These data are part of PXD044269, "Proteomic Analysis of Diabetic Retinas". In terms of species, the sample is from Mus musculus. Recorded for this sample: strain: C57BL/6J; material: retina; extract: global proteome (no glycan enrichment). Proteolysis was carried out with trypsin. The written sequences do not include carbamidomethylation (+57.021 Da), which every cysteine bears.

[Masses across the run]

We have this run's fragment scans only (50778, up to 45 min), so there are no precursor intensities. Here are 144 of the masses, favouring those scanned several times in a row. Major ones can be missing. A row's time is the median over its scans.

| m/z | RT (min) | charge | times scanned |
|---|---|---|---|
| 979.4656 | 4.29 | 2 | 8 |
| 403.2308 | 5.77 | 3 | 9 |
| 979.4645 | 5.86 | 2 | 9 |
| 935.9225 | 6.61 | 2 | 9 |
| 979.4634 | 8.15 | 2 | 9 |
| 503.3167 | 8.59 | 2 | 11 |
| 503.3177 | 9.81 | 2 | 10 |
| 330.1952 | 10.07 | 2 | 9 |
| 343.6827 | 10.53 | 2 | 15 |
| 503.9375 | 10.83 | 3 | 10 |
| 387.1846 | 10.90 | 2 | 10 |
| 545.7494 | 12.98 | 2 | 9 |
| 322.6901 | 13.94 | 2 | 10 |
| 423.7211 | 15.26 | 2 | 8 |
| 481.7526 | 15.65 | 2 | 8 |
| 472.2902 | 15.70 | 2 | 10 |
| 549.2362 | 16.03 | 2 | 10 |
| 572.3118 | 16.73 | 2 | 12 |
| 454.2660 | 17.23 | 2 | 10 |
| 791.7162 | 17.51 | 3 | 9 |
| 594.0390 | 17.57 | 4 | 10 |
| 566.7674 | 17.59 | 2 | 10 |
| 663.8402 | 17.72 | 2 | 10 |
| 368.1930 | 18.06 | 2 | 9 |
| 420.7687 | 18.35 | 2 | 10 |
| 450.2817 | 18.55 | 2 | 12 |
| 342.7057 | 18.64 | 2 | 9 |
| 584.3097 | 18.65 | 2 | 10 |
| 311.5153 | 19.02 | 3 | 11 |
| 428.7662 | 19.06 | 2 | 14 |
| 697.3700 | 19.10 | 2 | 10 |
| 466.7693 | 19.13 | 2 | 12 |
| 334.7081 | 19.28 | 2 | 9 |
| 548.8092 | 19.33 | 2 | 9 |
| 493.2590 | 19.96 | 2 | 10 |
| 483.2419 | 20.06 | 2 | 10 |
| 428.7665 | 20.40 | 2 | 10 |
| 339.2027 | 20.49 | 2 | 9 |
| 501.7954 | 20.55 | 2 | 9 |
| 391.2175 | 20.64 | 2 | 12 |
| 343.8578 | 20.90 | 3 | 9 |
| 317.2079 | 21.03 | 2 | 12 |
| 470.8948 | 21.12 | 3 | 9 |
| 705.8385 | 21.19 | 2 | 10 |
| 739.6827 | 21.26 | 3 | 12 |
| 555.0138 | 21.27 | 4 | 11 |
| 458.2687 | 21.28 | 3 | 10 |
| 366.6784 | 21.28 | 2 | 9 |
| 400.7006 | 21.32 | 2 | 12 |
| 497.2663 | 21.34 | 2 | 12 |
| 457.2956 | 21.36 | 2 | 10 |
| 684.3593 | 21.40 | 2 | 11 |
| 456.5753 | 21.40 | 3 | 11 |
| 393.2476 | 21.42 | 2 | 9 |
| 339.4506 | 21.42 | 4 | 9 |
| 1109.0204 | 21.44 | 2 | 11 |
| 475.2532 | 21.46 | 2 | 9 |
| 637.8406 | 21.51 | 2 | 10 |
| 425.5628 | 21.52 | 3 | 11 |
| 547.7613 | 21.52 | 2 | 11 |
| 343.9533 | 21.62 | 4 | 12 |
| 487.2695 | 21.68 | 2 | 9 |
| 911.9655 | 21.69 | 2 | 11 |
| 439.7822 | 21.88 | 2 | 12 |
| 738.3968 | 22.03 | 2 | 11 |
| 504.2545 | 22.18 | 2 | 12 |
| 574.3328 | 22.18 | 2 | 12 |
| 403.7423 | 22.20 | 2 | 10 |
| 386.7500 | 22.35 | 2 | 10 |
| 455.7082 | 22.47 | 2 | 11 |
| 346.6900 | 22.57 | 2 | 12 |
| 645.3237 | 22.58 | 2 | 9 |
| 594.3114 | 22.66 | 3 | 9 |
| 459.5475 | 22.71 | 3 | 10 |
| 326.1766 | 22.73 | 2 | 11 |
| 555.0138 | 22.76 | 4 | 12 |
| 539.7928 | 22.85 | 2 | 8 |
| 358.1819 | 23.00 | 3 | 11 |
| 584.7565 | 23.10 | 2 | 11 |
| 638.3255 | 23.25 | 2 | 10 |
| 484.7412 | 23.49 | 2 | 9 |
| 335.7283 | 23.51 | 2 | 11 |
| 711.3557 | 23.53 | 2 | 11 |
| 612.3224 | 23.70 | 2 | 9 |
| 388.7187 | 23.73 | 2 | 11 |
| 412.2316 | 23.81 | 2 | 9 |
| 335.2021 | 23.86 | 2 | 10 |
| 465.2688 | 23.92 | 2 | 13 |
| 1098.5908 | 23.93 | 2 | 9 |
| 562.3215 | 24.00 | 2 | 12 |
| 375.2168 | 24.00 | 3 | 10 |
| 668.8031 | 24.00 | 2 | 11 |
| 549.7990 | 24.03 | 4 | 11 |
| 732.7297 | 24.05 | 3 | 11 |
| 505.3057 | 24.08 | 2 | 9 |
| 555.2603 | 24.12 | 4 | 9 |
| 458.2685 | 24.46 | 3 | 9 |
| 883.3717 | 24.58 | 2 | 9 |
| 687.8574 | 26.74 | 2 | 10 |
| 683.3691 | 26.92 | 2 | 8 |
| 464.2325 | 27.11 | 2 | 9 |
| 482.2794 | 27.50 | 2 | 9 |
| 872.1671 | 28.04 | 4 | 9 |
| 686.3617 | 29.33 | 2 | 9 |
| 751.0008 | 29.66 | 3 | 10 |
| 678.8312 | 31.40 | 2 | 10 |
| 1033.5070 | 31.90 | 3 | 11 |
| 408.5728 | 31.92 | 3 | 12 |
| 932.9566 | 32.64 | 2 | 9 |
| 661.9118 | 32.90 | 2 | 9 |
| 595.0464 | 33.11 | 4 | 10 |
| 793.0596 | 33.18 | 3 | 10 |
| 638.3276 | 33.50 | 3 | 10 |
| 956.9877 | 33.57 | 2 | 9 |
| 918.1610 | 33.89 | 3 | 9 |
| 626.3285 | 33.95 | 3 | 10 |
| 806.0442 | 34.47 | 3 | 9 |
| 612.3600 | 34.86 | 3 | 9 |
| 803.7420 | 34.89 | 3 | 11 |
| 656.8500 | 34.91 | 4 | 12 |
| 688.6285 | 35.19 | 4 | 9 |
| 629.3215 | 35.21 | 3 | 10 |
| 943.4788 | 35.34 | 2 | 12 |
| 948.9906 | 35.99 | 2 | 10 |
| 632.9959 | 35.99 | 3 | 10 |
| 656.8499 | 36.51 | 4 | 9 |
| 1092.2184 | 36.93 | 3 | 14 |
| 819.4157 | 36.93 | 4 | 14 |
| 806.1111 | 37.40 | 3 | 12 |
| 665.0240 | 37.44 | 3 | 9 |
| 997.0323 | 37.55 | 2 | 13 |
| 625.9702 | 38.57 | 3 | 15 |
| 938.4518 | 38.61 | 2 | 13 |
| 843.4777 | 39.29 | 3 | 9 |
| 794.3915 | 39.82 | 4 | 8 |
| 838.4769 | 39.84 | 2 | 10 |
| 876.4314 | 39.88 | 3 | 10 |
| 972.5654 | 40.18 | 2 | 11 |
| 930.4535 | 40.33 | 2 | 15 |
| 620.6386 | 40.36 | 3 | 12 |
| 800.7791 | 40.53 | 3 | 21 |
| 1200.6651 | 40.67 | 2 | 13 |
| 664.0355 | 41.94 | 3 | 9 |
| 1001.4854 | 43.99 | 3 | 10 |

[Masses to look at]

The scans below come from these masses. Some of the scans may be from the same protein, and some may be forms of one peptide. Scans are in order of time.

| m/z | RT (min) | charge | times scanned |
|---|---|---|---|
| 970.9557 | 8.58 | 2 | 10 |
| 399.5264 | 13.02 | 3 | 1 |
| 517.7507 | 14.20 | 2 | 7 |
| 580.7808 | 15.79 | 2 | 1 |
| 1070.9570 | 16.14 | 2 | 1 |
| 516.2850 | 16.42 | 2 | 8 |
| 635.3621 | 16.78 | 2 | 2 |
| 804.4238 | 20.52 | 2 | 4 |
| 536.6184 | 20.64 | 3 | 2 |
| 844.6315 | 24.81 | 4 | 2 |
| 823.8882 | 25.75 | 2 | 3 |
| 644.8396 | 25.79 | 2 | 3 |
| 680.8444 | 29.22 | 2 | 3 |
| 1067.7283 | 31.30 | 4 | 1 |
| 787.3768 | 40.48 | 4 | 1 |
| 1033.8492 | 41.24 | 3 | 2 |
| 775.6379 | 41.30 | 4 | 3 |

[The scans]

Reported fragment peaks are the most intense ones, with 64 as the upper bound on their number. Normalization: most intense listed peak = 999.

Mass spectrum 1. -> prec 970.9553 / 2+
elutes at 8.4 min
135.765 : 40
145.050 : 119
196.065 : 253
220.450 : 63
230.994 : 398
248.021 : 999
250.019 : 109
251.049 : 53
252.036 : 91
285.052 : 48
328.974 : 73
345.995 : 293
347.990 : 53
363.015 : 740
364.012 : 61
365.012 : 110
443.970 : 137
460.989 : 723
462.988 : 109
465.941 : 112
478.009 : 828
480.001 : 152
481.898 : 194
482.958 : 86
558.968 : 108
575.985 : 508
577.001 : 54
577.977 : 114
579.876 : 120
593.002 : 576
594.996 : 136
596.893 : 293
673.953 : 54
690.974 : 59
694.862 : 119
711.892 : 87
Fragment assignments: no assignments
Leading candidate: none found

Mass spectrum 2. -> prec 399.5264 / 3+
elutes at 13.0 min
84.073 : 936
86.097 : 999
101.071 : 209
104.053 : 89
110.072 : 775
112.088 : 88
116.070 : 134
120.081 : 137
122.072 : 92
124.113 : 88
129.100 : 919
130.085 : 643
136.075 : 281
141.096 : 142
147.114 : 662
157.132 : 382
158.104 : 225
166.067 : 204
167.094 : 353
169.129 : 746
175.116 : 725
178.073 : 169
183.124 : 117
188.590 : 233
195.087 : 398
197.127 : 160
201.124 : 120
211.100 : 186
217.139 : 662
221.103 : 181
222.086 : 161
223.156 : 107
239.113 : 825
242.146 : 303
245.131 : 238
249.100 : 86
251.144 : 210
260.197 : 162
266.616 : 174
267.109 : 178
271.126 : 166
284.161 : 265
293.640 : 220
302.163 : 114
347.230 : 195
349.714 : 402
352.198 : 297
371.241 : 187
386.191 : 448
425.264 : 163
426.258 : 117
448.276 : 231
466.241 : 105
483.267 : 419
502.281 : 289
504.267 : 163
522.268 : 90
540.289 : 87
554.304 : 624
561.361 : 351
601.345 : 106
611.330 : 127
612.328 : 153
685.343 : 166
Fragment assignments:
86.10	immonium L/I
239.11	a2
110.07	immonium H
175.12	y1
502.28	y4-64
101.07	immonium Q
267.11	b2
266.62	b4^2
601.35	y5-64
104.05	immonium M
112.09	immonium R-17
249.10	b2-18
Leading candidate: HEHQVM(ox)LMR
ID confidence: less likely, 30%
Other possibilities: HEHQVMLM(ox)R (less likely, 20%)
The doubt is over which residue is modified.
From: Non-POU domain-containing octamer-binding protein (Nono, Q99K48), if the peptide is right

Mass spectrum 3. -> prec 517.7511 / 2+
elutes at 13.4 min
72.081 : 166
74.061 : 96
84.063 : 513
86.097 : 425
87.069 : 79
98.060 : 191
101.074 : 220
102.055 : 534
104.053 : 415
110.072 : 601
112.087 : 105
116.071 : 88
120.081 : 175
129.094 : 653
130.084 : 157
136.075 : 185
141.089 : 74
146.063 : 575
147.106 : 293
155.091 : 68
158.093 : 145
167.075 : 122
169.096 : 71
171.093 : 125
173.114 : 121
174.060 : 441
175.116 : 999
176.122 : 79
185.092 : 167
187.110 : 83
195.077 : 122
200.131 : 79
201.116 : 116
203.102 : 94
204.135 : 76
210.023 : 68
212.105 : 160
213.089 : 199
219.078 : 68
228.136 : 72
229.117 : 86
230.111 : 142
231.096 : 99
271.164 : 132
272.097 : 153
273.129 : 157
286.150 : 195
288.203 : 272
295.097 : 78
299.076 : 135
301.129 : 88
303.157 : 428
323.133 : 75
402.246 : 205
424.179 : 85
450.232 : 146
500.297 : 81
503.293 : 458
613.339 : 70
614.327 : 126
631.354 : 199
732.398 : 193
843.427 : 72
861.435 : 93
Fragment assignments:
175.12	y1
146.06	a1
102.06	immonium E
503.29	y4
174.06	b1
104.05	immonium M
402.25	y3
631.35	y5
286.15	y2-17
732.40	y6
72.08	immonium V
158.09	y1-17
614.33	y5-17
112.09	immonium R-17
74.06	immonium T
861.44	y7
176.12	y1 iso1
843.43	y7-18
613.34	y5-18
Leading candidate: (ac)-METQTVQR
ID confidence: almost certain, 99%
From: Beta-A3/A1 crystallin protein (Cryba1, Q9QXC6)

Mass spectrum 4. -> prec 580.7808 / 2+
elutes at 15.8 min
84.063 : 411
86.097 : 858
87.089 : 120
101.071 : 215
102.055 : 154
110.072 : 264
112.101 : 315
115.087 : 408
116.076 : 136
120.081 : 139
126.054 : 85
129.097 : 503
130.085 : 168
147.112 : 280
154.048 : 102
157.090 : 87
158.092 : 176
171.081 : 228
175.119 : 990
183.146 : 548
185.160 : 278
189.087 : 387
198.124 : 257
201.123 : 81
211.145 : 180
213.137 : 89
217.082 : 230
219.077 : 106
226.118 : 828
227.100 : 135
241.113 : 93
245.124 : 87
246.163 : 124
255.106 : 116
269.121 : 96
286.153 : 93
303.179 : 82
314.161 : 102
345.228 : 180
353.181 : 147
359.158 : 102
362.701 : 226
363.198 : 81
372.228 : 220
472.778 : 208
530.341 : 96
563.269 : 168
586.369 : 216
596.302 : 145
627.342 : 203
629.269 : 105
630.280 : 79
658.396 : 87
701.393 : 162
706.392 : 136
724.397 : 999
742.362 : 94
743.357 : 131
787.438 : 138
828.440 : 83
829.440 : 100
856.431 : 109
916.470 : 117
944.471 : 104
Fragment assignments:
175.12	y1
86.10	immonium L/I
189.09	a2
217.08	b2
586.37	y5
101.07	immonium Q
345.23	y3
158.09	y1-17
701.39	y6
102.06	immonium E
944.47	y8
829.44	y7
Leading candidate: SEDQDLQGLR
ID confidence: almost certain, 99%
From: Methyl-CpG-binding protein 2 (Mecp2, Q9Z2D6)

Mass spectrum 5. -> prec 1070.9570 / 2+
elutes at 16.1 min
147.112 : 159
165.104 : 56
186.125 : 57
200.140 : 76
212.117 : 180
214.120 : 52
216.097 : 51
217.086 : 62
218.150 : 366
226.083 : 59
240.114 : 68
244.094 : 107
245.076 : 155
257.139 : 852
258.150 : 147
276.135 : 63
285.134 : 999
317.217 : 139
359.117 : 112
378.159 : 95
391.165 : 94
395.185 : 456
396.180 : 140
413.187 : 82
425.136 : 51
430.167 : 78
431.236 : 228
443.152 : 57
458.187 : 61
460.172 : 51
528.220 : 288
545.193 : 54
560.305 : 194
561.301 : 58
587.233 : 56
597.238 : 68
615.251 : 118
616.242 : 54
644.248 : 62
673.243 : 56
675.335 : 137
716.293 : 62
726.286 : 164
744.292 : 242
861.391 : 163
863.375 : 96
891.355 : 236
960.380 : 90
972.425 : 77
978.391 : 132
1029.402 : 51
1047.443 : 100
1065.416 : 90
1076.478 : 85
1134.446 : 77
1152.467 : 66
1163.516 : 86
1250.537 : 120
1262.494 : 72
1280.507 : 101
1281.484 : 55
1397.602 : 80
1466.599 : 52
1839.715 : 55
Fragment assignments:
285.13	b2
257.14	a2
395.19	b3-18
218.15	y2
528.22	b4
744.29	b6
891.36	b7
560.31	y5
726.29	b6-18
861.39	y8
147.11	y1
245.08	int(ED)
317.22	y3
675.34	y6
978.39	b8
1250.54	y12
615.25	b5
359.12	int(DEN)
244.09	int(QD)
1280.51	b11
1065.42	b9
960.38	b8-18
1163.52	y11
1076.48	y10
413.19	b3
1397.60	y13
1134.45	b10-18
972.43	y9-17
200.14	y2-18
1262.49	b11-18
597.24	b5-18
1152.47	b10
276.14	int(FQ)
716.29	a6
458.19	int(DENV)
1466.60	b13
216.10	int(SQ)
Leading candidate: HFQDSEFSSSQGEDENVAK
ID confidence: almost certain, 99%
From: Soluble lamin-associated protein of 75 kDa (Fam169a, Q5XG69)

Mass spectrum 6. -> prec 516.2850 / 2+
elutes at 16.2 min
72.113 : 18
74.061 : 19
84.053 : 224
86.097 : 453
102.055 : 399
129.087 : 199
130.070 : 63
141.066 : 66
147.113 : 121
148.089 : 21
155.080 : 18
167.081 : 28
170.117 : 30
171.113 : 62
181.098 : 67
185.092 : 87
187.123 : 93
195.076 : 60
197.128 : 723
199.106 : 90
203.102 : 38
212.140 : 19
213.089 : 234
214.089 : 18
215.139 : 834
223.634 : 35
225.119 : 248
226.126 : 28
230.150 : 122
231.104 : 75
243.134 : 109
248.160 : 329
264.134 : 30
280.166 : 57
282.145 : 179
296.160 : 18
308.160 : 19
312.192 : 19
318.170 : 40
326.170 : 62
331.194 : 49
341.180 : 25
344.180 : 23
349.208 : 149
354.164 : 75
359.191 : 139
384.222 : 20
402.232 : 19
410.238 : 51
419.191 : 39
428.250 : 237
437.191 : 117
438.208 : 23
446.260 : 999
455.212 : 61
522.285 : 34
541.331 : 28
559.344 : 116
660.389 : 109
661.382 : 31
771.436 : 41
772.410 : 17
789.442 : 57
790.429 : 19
Fragment assignments:
446.26	y4
215.14	a2
86.10	immonium L/I
102.06	a1
248.16	y2
428.25	y4-18
349.21	y3
230.15	y2-18
147.11	y1
559.34	y5
660.39	y6
243.13	b2
199.11	int(PT)
185.09	int(TT-18)
354.16	b3-18
181.10	int(PT-18)
171.11	int(PT-28)
455.21	b4-18
789.44	y7
331.19	y3-18
203.10	int(TT)
223.63	y4^2
541.33	y5-18
344.18	a3
312.19	int(TLP)
74.06	immonium T
772.41	y7-17
Leading candidate: ELETLPTTK
ID confidence: almost certain, 99%
From: Beta-A3/A1 crystallin protein (Cryba1, Q9QXC6)

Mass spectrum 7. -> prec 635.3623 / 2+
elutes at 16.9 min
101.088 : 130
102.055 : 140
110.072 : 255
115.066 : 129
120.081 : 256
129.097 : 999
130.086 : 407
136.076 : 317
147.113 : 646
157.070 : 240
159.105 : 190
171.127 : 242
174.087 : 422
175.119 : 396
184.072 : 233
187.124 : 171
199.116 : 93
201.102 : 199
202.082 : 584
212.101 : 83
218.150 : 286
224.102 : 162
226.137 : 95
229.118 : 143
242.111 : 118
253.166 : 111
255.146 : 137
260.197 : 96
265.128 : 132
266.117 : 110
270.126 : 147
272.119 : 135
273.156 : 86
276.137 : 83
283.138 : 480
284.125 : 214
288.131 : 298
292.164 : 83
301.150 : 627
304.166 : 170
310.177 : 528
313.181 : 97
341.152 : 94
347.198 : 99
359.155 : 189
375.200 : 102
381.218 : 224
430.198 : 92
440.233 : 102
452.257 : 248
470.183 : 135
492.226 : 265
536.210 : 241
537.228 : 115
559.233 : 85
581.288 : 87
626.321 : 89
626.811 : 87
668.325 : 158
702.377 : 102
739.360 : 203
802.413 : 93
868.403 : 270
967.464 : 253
Fragment assignments:
147.11	y1
130.09	y1-17
218.15	y2
452.26	b5-17
102.06	immonium E
702.38	y8
347.20	y3
Leading candidate: KPGSVVAAAAAEAK
ID confidence: highly likely, 90%
From: Methyl-CpG-binding protein 2 (Mecp2, Q9Z2D6)

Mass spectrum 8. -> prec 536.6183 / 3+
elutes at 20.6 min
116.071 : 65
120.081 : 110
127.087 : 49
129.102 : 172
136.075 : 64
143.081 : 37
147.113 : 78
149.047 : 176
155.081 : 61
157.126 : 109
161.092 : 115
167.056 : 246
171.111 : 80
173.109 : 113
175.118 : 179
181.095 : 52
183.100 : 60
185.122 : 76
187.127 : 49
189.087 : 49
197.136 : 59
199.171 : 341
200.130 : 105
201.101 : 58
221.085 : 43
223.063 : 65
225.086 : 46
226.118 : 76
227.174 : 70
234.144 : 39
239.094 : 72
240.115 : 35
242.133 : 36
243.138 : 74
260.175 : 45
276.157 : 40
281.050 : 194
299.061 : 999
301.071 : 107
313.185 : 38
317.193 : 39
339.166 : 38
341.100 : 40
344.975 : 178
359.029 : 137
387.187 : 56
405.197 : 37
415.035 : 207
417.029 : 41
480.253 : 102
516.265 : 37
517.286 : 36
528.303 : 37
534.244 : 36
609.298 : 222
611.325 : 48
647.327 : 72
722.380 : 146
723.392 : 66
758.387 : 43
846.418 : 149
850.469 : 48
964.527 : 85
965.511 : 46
Fragment assignments:
609.30	y5
175.12	y1
722.38	y6
161.09	a2
480.25	y4
964.53	y8
136.08	immonium Y
387.19	b4
189.09	b2
611.33	y11^2
850.47	y7
317.19	y3
Leading candidate: TSPTASVNKIEYAAR
ID confidence: almost certain, 99%
From: Soluble lamin-associated protein of 75 kDa (Fam169a, Q5XG69)

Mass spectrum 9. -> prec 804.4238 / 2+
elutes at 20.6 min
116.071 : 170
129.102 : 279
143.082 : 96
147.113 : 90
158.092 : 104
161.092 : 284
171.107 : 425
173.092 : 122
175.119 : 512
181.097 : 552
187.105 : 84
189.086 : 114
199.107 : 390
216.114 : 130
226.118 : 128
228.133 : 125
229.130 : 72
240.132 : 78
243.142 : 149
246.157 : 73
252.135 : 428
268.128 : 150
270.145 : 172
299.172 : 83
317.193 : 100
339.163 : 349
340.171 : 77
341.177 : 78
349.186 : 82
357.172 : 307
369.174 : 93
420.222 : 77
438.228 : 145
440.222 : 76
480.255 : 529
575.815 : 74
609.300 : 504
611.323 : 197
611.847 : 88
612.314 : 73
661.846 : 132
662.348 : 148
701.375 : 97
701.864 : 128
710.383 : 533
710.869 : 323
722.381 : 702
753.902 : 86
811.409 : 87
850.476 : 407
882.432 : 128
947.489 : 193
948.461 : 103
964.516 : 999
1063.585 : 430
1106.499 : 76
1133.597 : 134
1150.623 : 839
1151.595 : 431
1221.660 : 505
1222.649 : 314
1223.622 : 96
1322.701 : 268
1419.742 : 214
Same neutral mass as scan 8, at another charge and at about the same time. Shared peaks include scan 8's y1, y3, y4, y5, y6, y7, y8 and y11^2.
Fragment assignments:
964.52	y8
1150.62	y10
722.38	y6
181.10	int(PT-18)
710.38	y13^2
480.26	y4
175.12	y1
1221.66	y11
609.30	y5
1063.59	y9
252.14	int(PTA-18)
850.48	y7
199.11	int(PT)
161.09	a2
1322.70	y12
1419.74	y13
611.32	y11^2
947.49	y8-17
270.15	int(PTA)
268.13	b3-18
662.35	y12^2 iso1
1133.60	y10-17
661.85	y12^2
701.86	y13-17^2
173.09	int(TA)
189.09	b2
158.09	y1-17
317.19	y3
701.38	y13-18^2
143.08	int(AA)
369.17	b4-18
753.90	y14^2
575.82	y10^2
246.16	y2
229.13	y2-17
Leading candidate: TSPTASVNKIEYAAR
ID confidence: almost certain, 99%
From: Soluble lamin-associated protein of 75 kDa (Fam169a, Q5XG69)

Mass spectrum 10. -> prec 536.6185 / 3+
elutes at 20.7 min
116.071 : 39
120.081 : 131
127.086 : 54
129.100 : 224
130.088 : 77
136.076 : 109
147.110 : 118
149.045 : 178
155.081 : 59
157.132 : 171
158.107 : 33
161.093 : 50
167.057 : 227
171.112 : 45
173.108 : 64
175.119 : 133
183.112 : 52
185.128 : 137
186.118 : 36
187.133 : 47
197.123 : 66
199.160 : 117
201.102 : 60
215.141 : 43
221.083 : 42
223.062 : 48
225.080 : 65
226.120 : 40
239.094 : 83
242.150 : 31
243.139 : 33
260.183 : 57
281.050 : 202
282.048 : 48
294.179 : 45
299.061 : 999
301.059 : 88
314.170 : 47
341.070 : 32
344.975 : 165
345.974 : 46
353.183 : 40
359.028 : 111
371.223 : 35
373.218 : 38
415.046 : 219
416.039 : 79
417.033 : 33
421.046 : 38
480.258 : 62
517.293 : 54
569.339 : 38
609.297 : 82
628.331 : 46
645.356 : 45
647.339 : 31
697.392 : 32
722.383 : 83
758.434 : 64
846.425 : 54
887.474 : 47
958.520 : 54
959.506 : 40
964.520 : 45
Same precursor as scan 8 and at about the same time. Recurring here: scan 8's y1, y4, y5, y6 and y8.
Fragment assignments:
175.12	y1
136.08	immonium Y
722.38	y6
609.30	y5
480.26	y4
161.09	a2
964.52	y8
353.18	y6-17^2
Leading candidate: TSPTASVNKIEYAAR
ID confidence: highly likely, 90%
From: Soluble lamin-associated protein of 75 kDa (Fam169a, Q5XG69)

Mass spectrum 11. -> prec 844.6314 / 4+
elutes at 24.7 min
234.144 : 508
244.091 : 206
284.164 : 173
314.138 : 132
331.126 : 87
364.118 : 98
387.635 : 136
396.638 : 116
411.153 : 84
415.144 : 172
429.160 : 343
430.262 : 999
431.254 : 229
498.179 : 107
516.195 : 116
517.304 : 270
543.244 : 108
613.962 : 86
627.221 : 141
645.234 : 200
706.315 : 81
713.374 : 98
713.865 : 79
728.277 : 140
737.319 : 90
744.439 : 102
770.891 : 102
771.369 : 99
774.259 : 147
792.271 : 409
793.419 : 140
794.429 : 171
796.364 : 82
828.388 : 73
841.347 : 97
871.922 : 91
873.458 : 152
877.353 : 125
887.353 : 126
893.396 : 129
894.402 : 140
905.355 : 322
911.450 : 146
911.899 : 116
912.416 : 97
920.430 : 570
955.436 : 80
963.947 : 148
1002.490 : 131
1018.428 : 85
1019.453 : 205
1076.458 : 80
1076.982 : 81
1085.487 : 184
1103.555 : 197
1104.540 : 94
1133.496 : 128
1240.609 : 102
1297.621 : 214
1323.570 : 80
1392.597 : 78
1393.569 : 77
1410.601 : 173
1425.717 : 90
Fragment assignments:
430.26	y4
920.43	y17^2
234.14	y2
429.16	int(PDTD)
517.30	y5
1297.62	y12
244.09	int(DQ)
1019.45	y19-17^2
645.23	int(PDTDSE)
1103.56	y10
1085.49	y20^2
415.14	int(PSDD)
873.46	y8
963.95	y18^2
911.45	y17-18^2
1002.49	y9
744.44	y7
1240.61	y11
770.89	y14^2
364.12	int(SEM(ox))
713.37	y13^2
871.92	y16^2
1425.72	y13
613.96	y17^3
1076.98	y20-17^2
955.44	y18-17^2
828.39	y15^2
Leading candidate: TSPDTDSEM(ox)LIDQSPSDDKGHTEENLSPVSK
ID confidence: almost certain, 98%
From: Soluble lamin-associated protein of 75 kDa (Fam169a, Q5XG69)

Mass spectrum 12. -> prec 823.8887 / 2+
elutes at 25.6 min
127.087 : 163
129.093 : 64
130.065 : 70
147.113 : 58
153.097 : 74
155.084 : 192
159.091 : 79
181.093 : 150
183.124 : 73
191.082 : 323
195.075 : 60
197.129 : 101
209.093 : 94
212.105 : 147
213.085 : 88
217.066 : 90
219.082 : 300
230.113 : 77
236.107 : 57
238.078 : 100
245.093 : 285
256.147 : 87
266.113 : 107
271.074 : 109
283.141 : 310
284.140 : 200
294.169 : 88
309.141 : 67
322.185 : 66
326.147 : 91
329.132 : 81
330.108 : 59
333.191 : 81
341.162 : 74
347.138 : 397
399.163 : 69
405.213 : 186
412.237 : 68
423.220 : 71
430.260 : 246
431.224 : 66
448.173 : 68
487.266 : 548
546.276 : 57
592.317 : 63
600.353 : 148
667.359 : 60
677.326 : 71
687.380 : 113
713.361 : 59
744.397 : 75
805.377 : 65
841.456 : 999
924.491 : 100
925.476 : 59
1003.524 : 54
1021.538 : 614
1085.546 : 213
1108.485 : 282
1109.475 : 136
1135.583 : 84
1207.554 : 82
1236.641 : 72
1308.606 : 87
Fragment assignments:
841.46	y8
487.27	y4
347.14	b3
191.08	a2
283.14	b3-64
219.08	b2
1085.55	y10
600.35	y5
687.38	y6
924.49	y9-64
1135.58	y11-64
333.19	y2
329.13	b3-18
159.09	immonium W
744.40	y7
341.16	int(GPW)
1236.64	y12-64
412.24	y3-18
330.11	b3-17
147.11	y1
Leading candidate: M(ox)AQTNPM(ox)PGSLGPWK
ID confidence: almost certain, 99%
From: Beta-A3/A1 crystallin protein (Cryba1, Q9QXC6)

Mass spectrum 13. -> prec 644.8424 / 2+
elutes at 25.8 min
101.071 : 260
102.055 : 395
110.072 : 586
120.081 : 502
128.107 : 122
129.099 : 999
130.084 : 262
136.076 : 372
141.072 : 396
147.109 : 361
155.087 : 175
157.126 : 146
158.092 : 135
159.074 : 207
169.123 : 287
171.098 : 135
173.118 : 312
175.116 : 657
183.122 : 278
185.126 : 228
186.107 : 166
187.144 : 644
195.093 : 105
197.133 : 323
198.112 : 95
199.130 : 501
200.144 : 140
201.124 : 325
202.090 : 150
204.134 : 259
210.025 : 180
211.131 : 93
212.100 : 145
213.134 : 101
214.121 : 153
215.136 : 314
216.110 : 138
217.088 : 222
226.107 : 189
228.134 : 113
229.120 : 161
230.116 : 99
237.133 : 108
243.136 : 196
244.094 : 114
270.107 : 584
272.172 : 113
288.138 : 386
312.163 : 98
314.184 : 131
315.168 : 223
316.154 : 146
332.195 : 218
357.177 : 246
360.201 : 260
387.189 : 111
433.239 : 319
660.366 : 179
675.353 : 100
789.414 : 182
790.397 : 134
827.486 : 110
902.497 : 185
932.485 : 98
Fragment assignments:
270.11	b3-18
102.06	immonium E
433.24	y4
130.08	y1-17
101.07	immonium Q
204.13	y2
315.17	y3-17
332.20	y3
159.07	b2
902.50	y8
789.41	y7
660.37	y6
314.18	y3-18
387.19	b4
Leading candidate: ASEVLENLTQGK
ID confidence: almost certain, 99%
From: Trafficking protein particle complex subunit 11 (Trappc11, B2RXC1)

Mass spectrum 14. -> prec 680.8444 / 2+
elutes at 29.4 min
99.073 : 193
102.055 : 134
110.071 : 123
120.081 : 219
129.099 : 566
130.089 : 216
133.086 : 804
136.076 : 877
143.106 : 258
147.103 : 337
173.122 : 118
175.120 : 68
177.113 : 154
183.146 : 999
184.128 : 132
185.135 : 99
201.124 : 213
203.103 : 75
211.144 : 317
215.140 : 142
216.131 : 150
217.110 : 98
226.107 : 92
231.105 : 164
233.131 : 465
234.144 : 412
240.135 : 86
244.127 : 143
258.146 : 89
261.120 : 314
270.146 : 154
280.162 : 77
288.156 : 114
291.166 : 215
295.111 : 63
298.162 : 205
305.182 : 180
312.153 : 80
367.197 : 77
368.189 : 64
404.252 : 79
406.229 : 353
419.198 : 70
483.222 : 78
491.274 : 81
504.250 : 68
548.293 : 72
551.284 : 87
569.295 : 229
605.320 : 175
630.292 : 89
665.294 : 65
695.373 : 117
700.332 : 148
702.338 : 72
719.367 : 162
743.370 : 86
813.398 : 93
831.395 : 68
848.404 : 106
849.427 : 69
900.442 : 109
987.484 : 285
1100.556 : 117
Fragment assignments:
136.08	immonium Y
233.13	a2
234.14	y2
406.23	y4
261.12	b2
987.48	y9
569.30	y5
305.18	y3
216.13	y2-18
700.33	y6
1100.56	y10
288.16	y3-17
900.44	y8
551.28	y5-18
419.20	int(SSLM)
Leading candidate: YPLSSLMYTASK
ID confidence: almost certain, 99%
From: Soluble lamin-associated protein of 75 kDa (Fam169a, Q5XG69)
Apparently also in the isolation window: EKGADFLVTEVENGGSLGSK, charge 3, m/z 679.68; its peaks: b2 258.15, y3 291.17, y4 404.25, y7 605.32, y8 719.37, y9 848.40

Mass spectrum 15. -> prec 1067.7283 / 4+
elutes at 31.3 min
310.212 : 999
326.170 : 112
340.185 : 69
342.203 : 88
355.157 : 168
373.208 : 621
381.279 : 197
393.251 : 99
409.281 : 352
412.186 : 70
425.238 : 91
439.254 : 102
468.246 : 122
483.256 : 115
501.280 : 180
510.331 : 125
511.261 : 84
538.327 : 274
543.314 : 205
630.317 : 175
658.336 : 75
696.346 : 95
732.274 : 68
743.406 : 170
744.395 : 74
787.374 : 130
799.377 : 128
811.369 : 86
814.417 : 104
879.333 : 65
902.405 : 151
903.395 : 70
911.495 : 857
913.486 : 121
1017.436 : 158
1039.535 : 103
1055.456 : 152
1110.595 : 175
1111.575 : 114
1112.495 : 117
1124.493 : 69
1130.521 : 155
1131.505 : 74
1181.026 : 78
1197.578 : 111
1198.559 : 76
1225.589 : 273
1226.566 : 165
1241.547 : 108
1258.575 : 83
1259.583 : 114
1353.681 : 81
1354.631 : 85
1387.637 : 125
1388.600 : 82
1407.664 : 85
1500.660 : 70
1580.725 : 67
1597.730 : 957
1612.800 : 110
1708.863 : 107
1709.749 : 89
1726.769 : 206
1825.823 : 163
Fragment assignments:
911.50	y8
501.28	y4
1110.60	y10
630.32	y5
743.41	y6
1387.64	y25^2
1259.58	y33^3
1612.80	y15
1039.54	y9
1181.03	y21^2
1500.66	y27^2
1124.49	y20^2
732.27	b7-18
879.33	b8-18
Leading candidate: TSESSEEFLEEEPEQGVIDFEDESGDKDAQPALETQPR
ID confidence: highly likely, 90%
From: Soluble lamin-associated protein of 75 kDa (Fam169a, Q5XG69)

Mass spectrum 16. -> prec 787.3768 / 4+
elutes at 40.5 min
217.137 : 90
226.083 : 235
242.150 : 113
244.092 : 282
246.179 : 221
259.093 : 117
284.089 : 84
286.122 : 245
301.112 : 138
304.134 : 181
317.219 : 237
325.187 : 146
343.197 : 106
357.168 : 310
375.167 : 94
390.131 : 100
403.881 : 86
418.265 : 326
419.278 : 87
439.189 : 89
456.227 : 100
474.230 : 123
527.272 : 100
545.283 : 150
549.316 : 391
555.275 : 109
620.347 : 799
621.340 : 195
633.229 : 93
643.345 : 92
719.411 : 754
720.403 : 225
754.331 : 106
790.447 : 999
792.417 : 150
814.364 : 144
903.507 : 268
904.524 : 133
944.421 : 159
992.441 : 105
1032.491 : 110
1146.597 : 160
Fragment assignments:
790.45	y8
620.35	y6
719.41	y7
549.32	y5
418.27	y4
244.09	int(QD)
286.12	int(AMT-18)
317.22	y3
246.18	y2
621.34	y12-18^2
304.13	int(AMT)
1146.60	y11
814.36	b14^2
301.11	b3
259.09	int(EE)
242.15	int(AVA)
992.44	b17-17^2
390.13	int(EEM)
375.17	int(AMTA)
439.19	int(TEAH)
284.09	b3-17
Leading candidate: GQDM(ox)ETEAHQNKLEEMINELAVAMTAVK
ID confidence: about even, 50%
Other possibilities: GQDMETEAHQNKLEEM(ox)INELAVAMTAVK (about even, 40%)
The doubt is over which residue is modified.
From: Transmembrane emp24 domain-containing protein 2 (Tmed2, Q9R0Q3)

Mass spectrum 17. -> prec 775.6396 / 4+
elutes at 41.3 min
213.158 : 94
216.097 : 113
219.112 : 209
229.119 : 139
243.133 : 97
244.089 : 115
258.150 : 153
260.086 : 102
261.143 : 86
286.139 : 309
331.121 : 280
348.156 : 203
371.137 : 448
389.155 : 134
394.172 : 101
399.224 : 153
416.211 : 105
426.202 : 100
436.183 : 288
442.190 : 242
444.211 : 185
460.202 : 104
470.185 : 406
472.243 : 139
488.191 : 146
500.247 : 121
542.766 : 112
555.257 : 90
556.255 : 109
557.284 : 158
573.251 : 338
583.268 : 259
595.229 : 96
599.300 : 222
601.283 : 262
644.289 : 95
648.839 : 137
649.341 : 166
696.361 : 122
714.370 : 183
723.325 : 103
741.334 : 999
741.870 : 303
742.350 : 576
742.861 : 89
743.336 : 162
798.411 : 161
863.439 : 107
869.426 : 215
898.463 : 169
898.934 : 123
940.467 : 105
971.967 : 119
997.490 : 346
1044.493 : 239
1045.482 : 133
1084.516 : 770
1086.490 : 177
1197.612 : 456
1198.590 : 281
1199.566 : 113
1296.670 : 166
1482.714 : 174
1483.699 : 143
Fragment assignments:
741.33	y6
1084.52	y10
1197.61	y11
470.19	b5-18
997.49	y9
573.25	y4
286.14	int(GEV)
741.87	y14^2
436.18	y3
601.28	b6
583.27	b6-18
1044.49	b11
599.30	y11^2
869.43	y7
219.11	int(FA)
348.16	int(FAE)
714.37	b7
1482.71	y14
898.46	y17^2
1296.67	y12
649.34	y12^2 iso1
798.41	y15^2
399.22	int(LGEV)
258.15	y2-18
488.19	b5
229.12	int(DI)
648.84	y12^2
696.36	b7-18
216.10	int(SGA)
542.77	y10^2
940.47	y8
460.20	a5
723.33	y6-18
260.09	int(SGD)
243.13	int(EL)
595.23	int(PAHCE)
644.29	y5
213.16	int(VL)
Leading candidate: ESGDVLLSGADIFAELGEVISGAKPAHCEK
ID confidence: almost certain, 99%
From: Ketimine reductase mu-crystallin (Crym, O54983)

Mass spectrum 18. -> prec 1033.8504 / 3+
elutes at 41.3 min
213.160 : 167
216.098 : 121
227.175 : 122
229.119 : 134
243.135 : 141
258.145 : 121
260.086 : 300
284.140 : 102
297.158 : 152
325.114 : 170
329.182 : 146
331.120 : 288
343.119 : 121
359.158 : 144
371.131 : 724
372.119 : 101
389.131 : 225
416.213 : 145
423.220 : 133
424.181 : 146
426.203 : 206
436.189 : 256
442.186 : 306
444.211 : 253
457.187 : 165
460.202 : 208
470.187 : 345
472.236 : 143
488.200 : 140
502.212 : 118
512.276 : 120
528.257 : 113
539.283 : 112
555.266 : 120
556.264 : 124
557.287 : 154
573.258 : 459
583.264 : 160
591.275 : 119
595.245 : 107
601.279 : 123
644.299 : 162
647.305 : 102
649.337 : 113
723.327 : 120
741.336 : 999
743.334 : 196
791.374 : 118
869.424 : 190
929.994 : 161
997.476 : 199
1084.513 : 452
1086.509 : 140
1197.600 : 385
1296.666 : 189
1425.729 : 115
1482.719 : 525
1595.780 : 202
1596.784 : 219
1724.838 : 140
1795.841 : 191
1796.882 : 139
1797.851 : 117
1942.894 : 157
The same neutral mass as scan 17, at another charge and at about the same time. The peaks in common include that scan's y3, y6, y7, y9, y10, y11, y12 and y14.
Fragment assignments:
741.34	y6
1482.72	y14
1084.51	y10
1197.60	y11
470.19	b5-18
260.09	int(SGD)
331.12	int(SGAD)
436.19	y3
389.13	b4
460.20	a5
426.20	y7-18^2
997.48	y9
869.42	y7
1296.67	y12
583.26	b6-18
329.18	int(LSGA)
488.20	b5
1724.84	y16
601.28	b6
258.15	y2-18
216.10	int(SGA)
723.33	y6-18
1425.73	y13
Leading candidate: ESGDVLLSGADIFAELGEVISGAKPAHCEK
ID confidence: highly likely, 90%
From: Ketimine reductase mu-crystallin (Crym, O54983)

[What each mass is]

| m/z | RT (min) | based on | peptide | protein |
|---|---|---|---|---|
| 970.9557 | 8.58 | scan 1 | no label | - |
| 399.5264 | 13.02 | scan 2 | HEHQVM(ox)LMR (only a guess) | Nono, if the peptide is right |
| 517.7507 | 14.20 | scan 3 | (ac)-METQTVQR | Cryba1 |
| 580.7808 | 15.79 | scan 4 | SEDQDLQGLR | Mecp2 |
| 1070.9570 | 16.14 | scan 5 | HFQDSEFSSSQGEDENVAK | Fam169a |
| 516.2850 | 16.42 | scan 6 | ELETLPTTK | Cryba1 |
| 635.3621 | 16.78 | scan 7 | KPGSVVAAAAAEAK | Mecp2 |
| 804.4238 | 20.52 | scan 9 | TSPTASVNKIEYAAR | Fam169a |
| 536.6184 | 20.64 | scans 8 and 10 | TSPTASVNKIEYAAR | Fam169a |
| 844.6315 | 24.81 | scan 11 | TSPDTDSEM(ox)LIDQSPSDDKGHTEENLSPVSK | Fam169a |
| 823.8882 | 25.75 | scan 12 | M(ox)AQTNPM(ox)PGSLGPWK | Cryba1 |
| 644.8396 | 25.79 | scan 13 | ASEVLENLTQGK | Trappc11 |
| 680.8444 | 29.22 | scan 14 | YPLSSLMYTASK | Fam169a |
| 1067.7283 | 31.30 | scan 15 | TSESSEEFLEEEPEQGVIDFEDESGDKDAQPALETQPR | Fam169a |
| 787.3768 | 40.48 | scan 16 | GQDM(ox)ETEAHQNKLEEMINELAVAMTAVK (site uncertain) | Tmed2 |
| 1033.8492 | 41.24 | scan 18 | ESGDVLLSGADIFAELGEVISGAKPAHCEK | Crym |
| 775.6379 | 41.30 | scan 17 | ESGDVLLSGADIFAELGEVISGAKPAHCEK | Crym |

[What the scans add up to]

- Scans 3, 6 and 12: 3 peptides of Beta-A3/A1 crystallin protein (Cryba1, Q9QXC6). These scans cover residues 1-32 of its 215 residues.
- Scans 4 and 7: 2 peptides of Methyl-CpG-binding protein 2 (Mecp2, Q9Z2D6). These scans cover residues 13-22 and 271-284 of its 484 residues.
- Scans 5, 8, 9, 10, 11, 14 and 15: 5 peptides of Soluble lamin-associated protein of 75 kDa (Fam169a, Q5XG69). These scans cover residues 215-226, 339-410 and 486-516 of its 665 residues.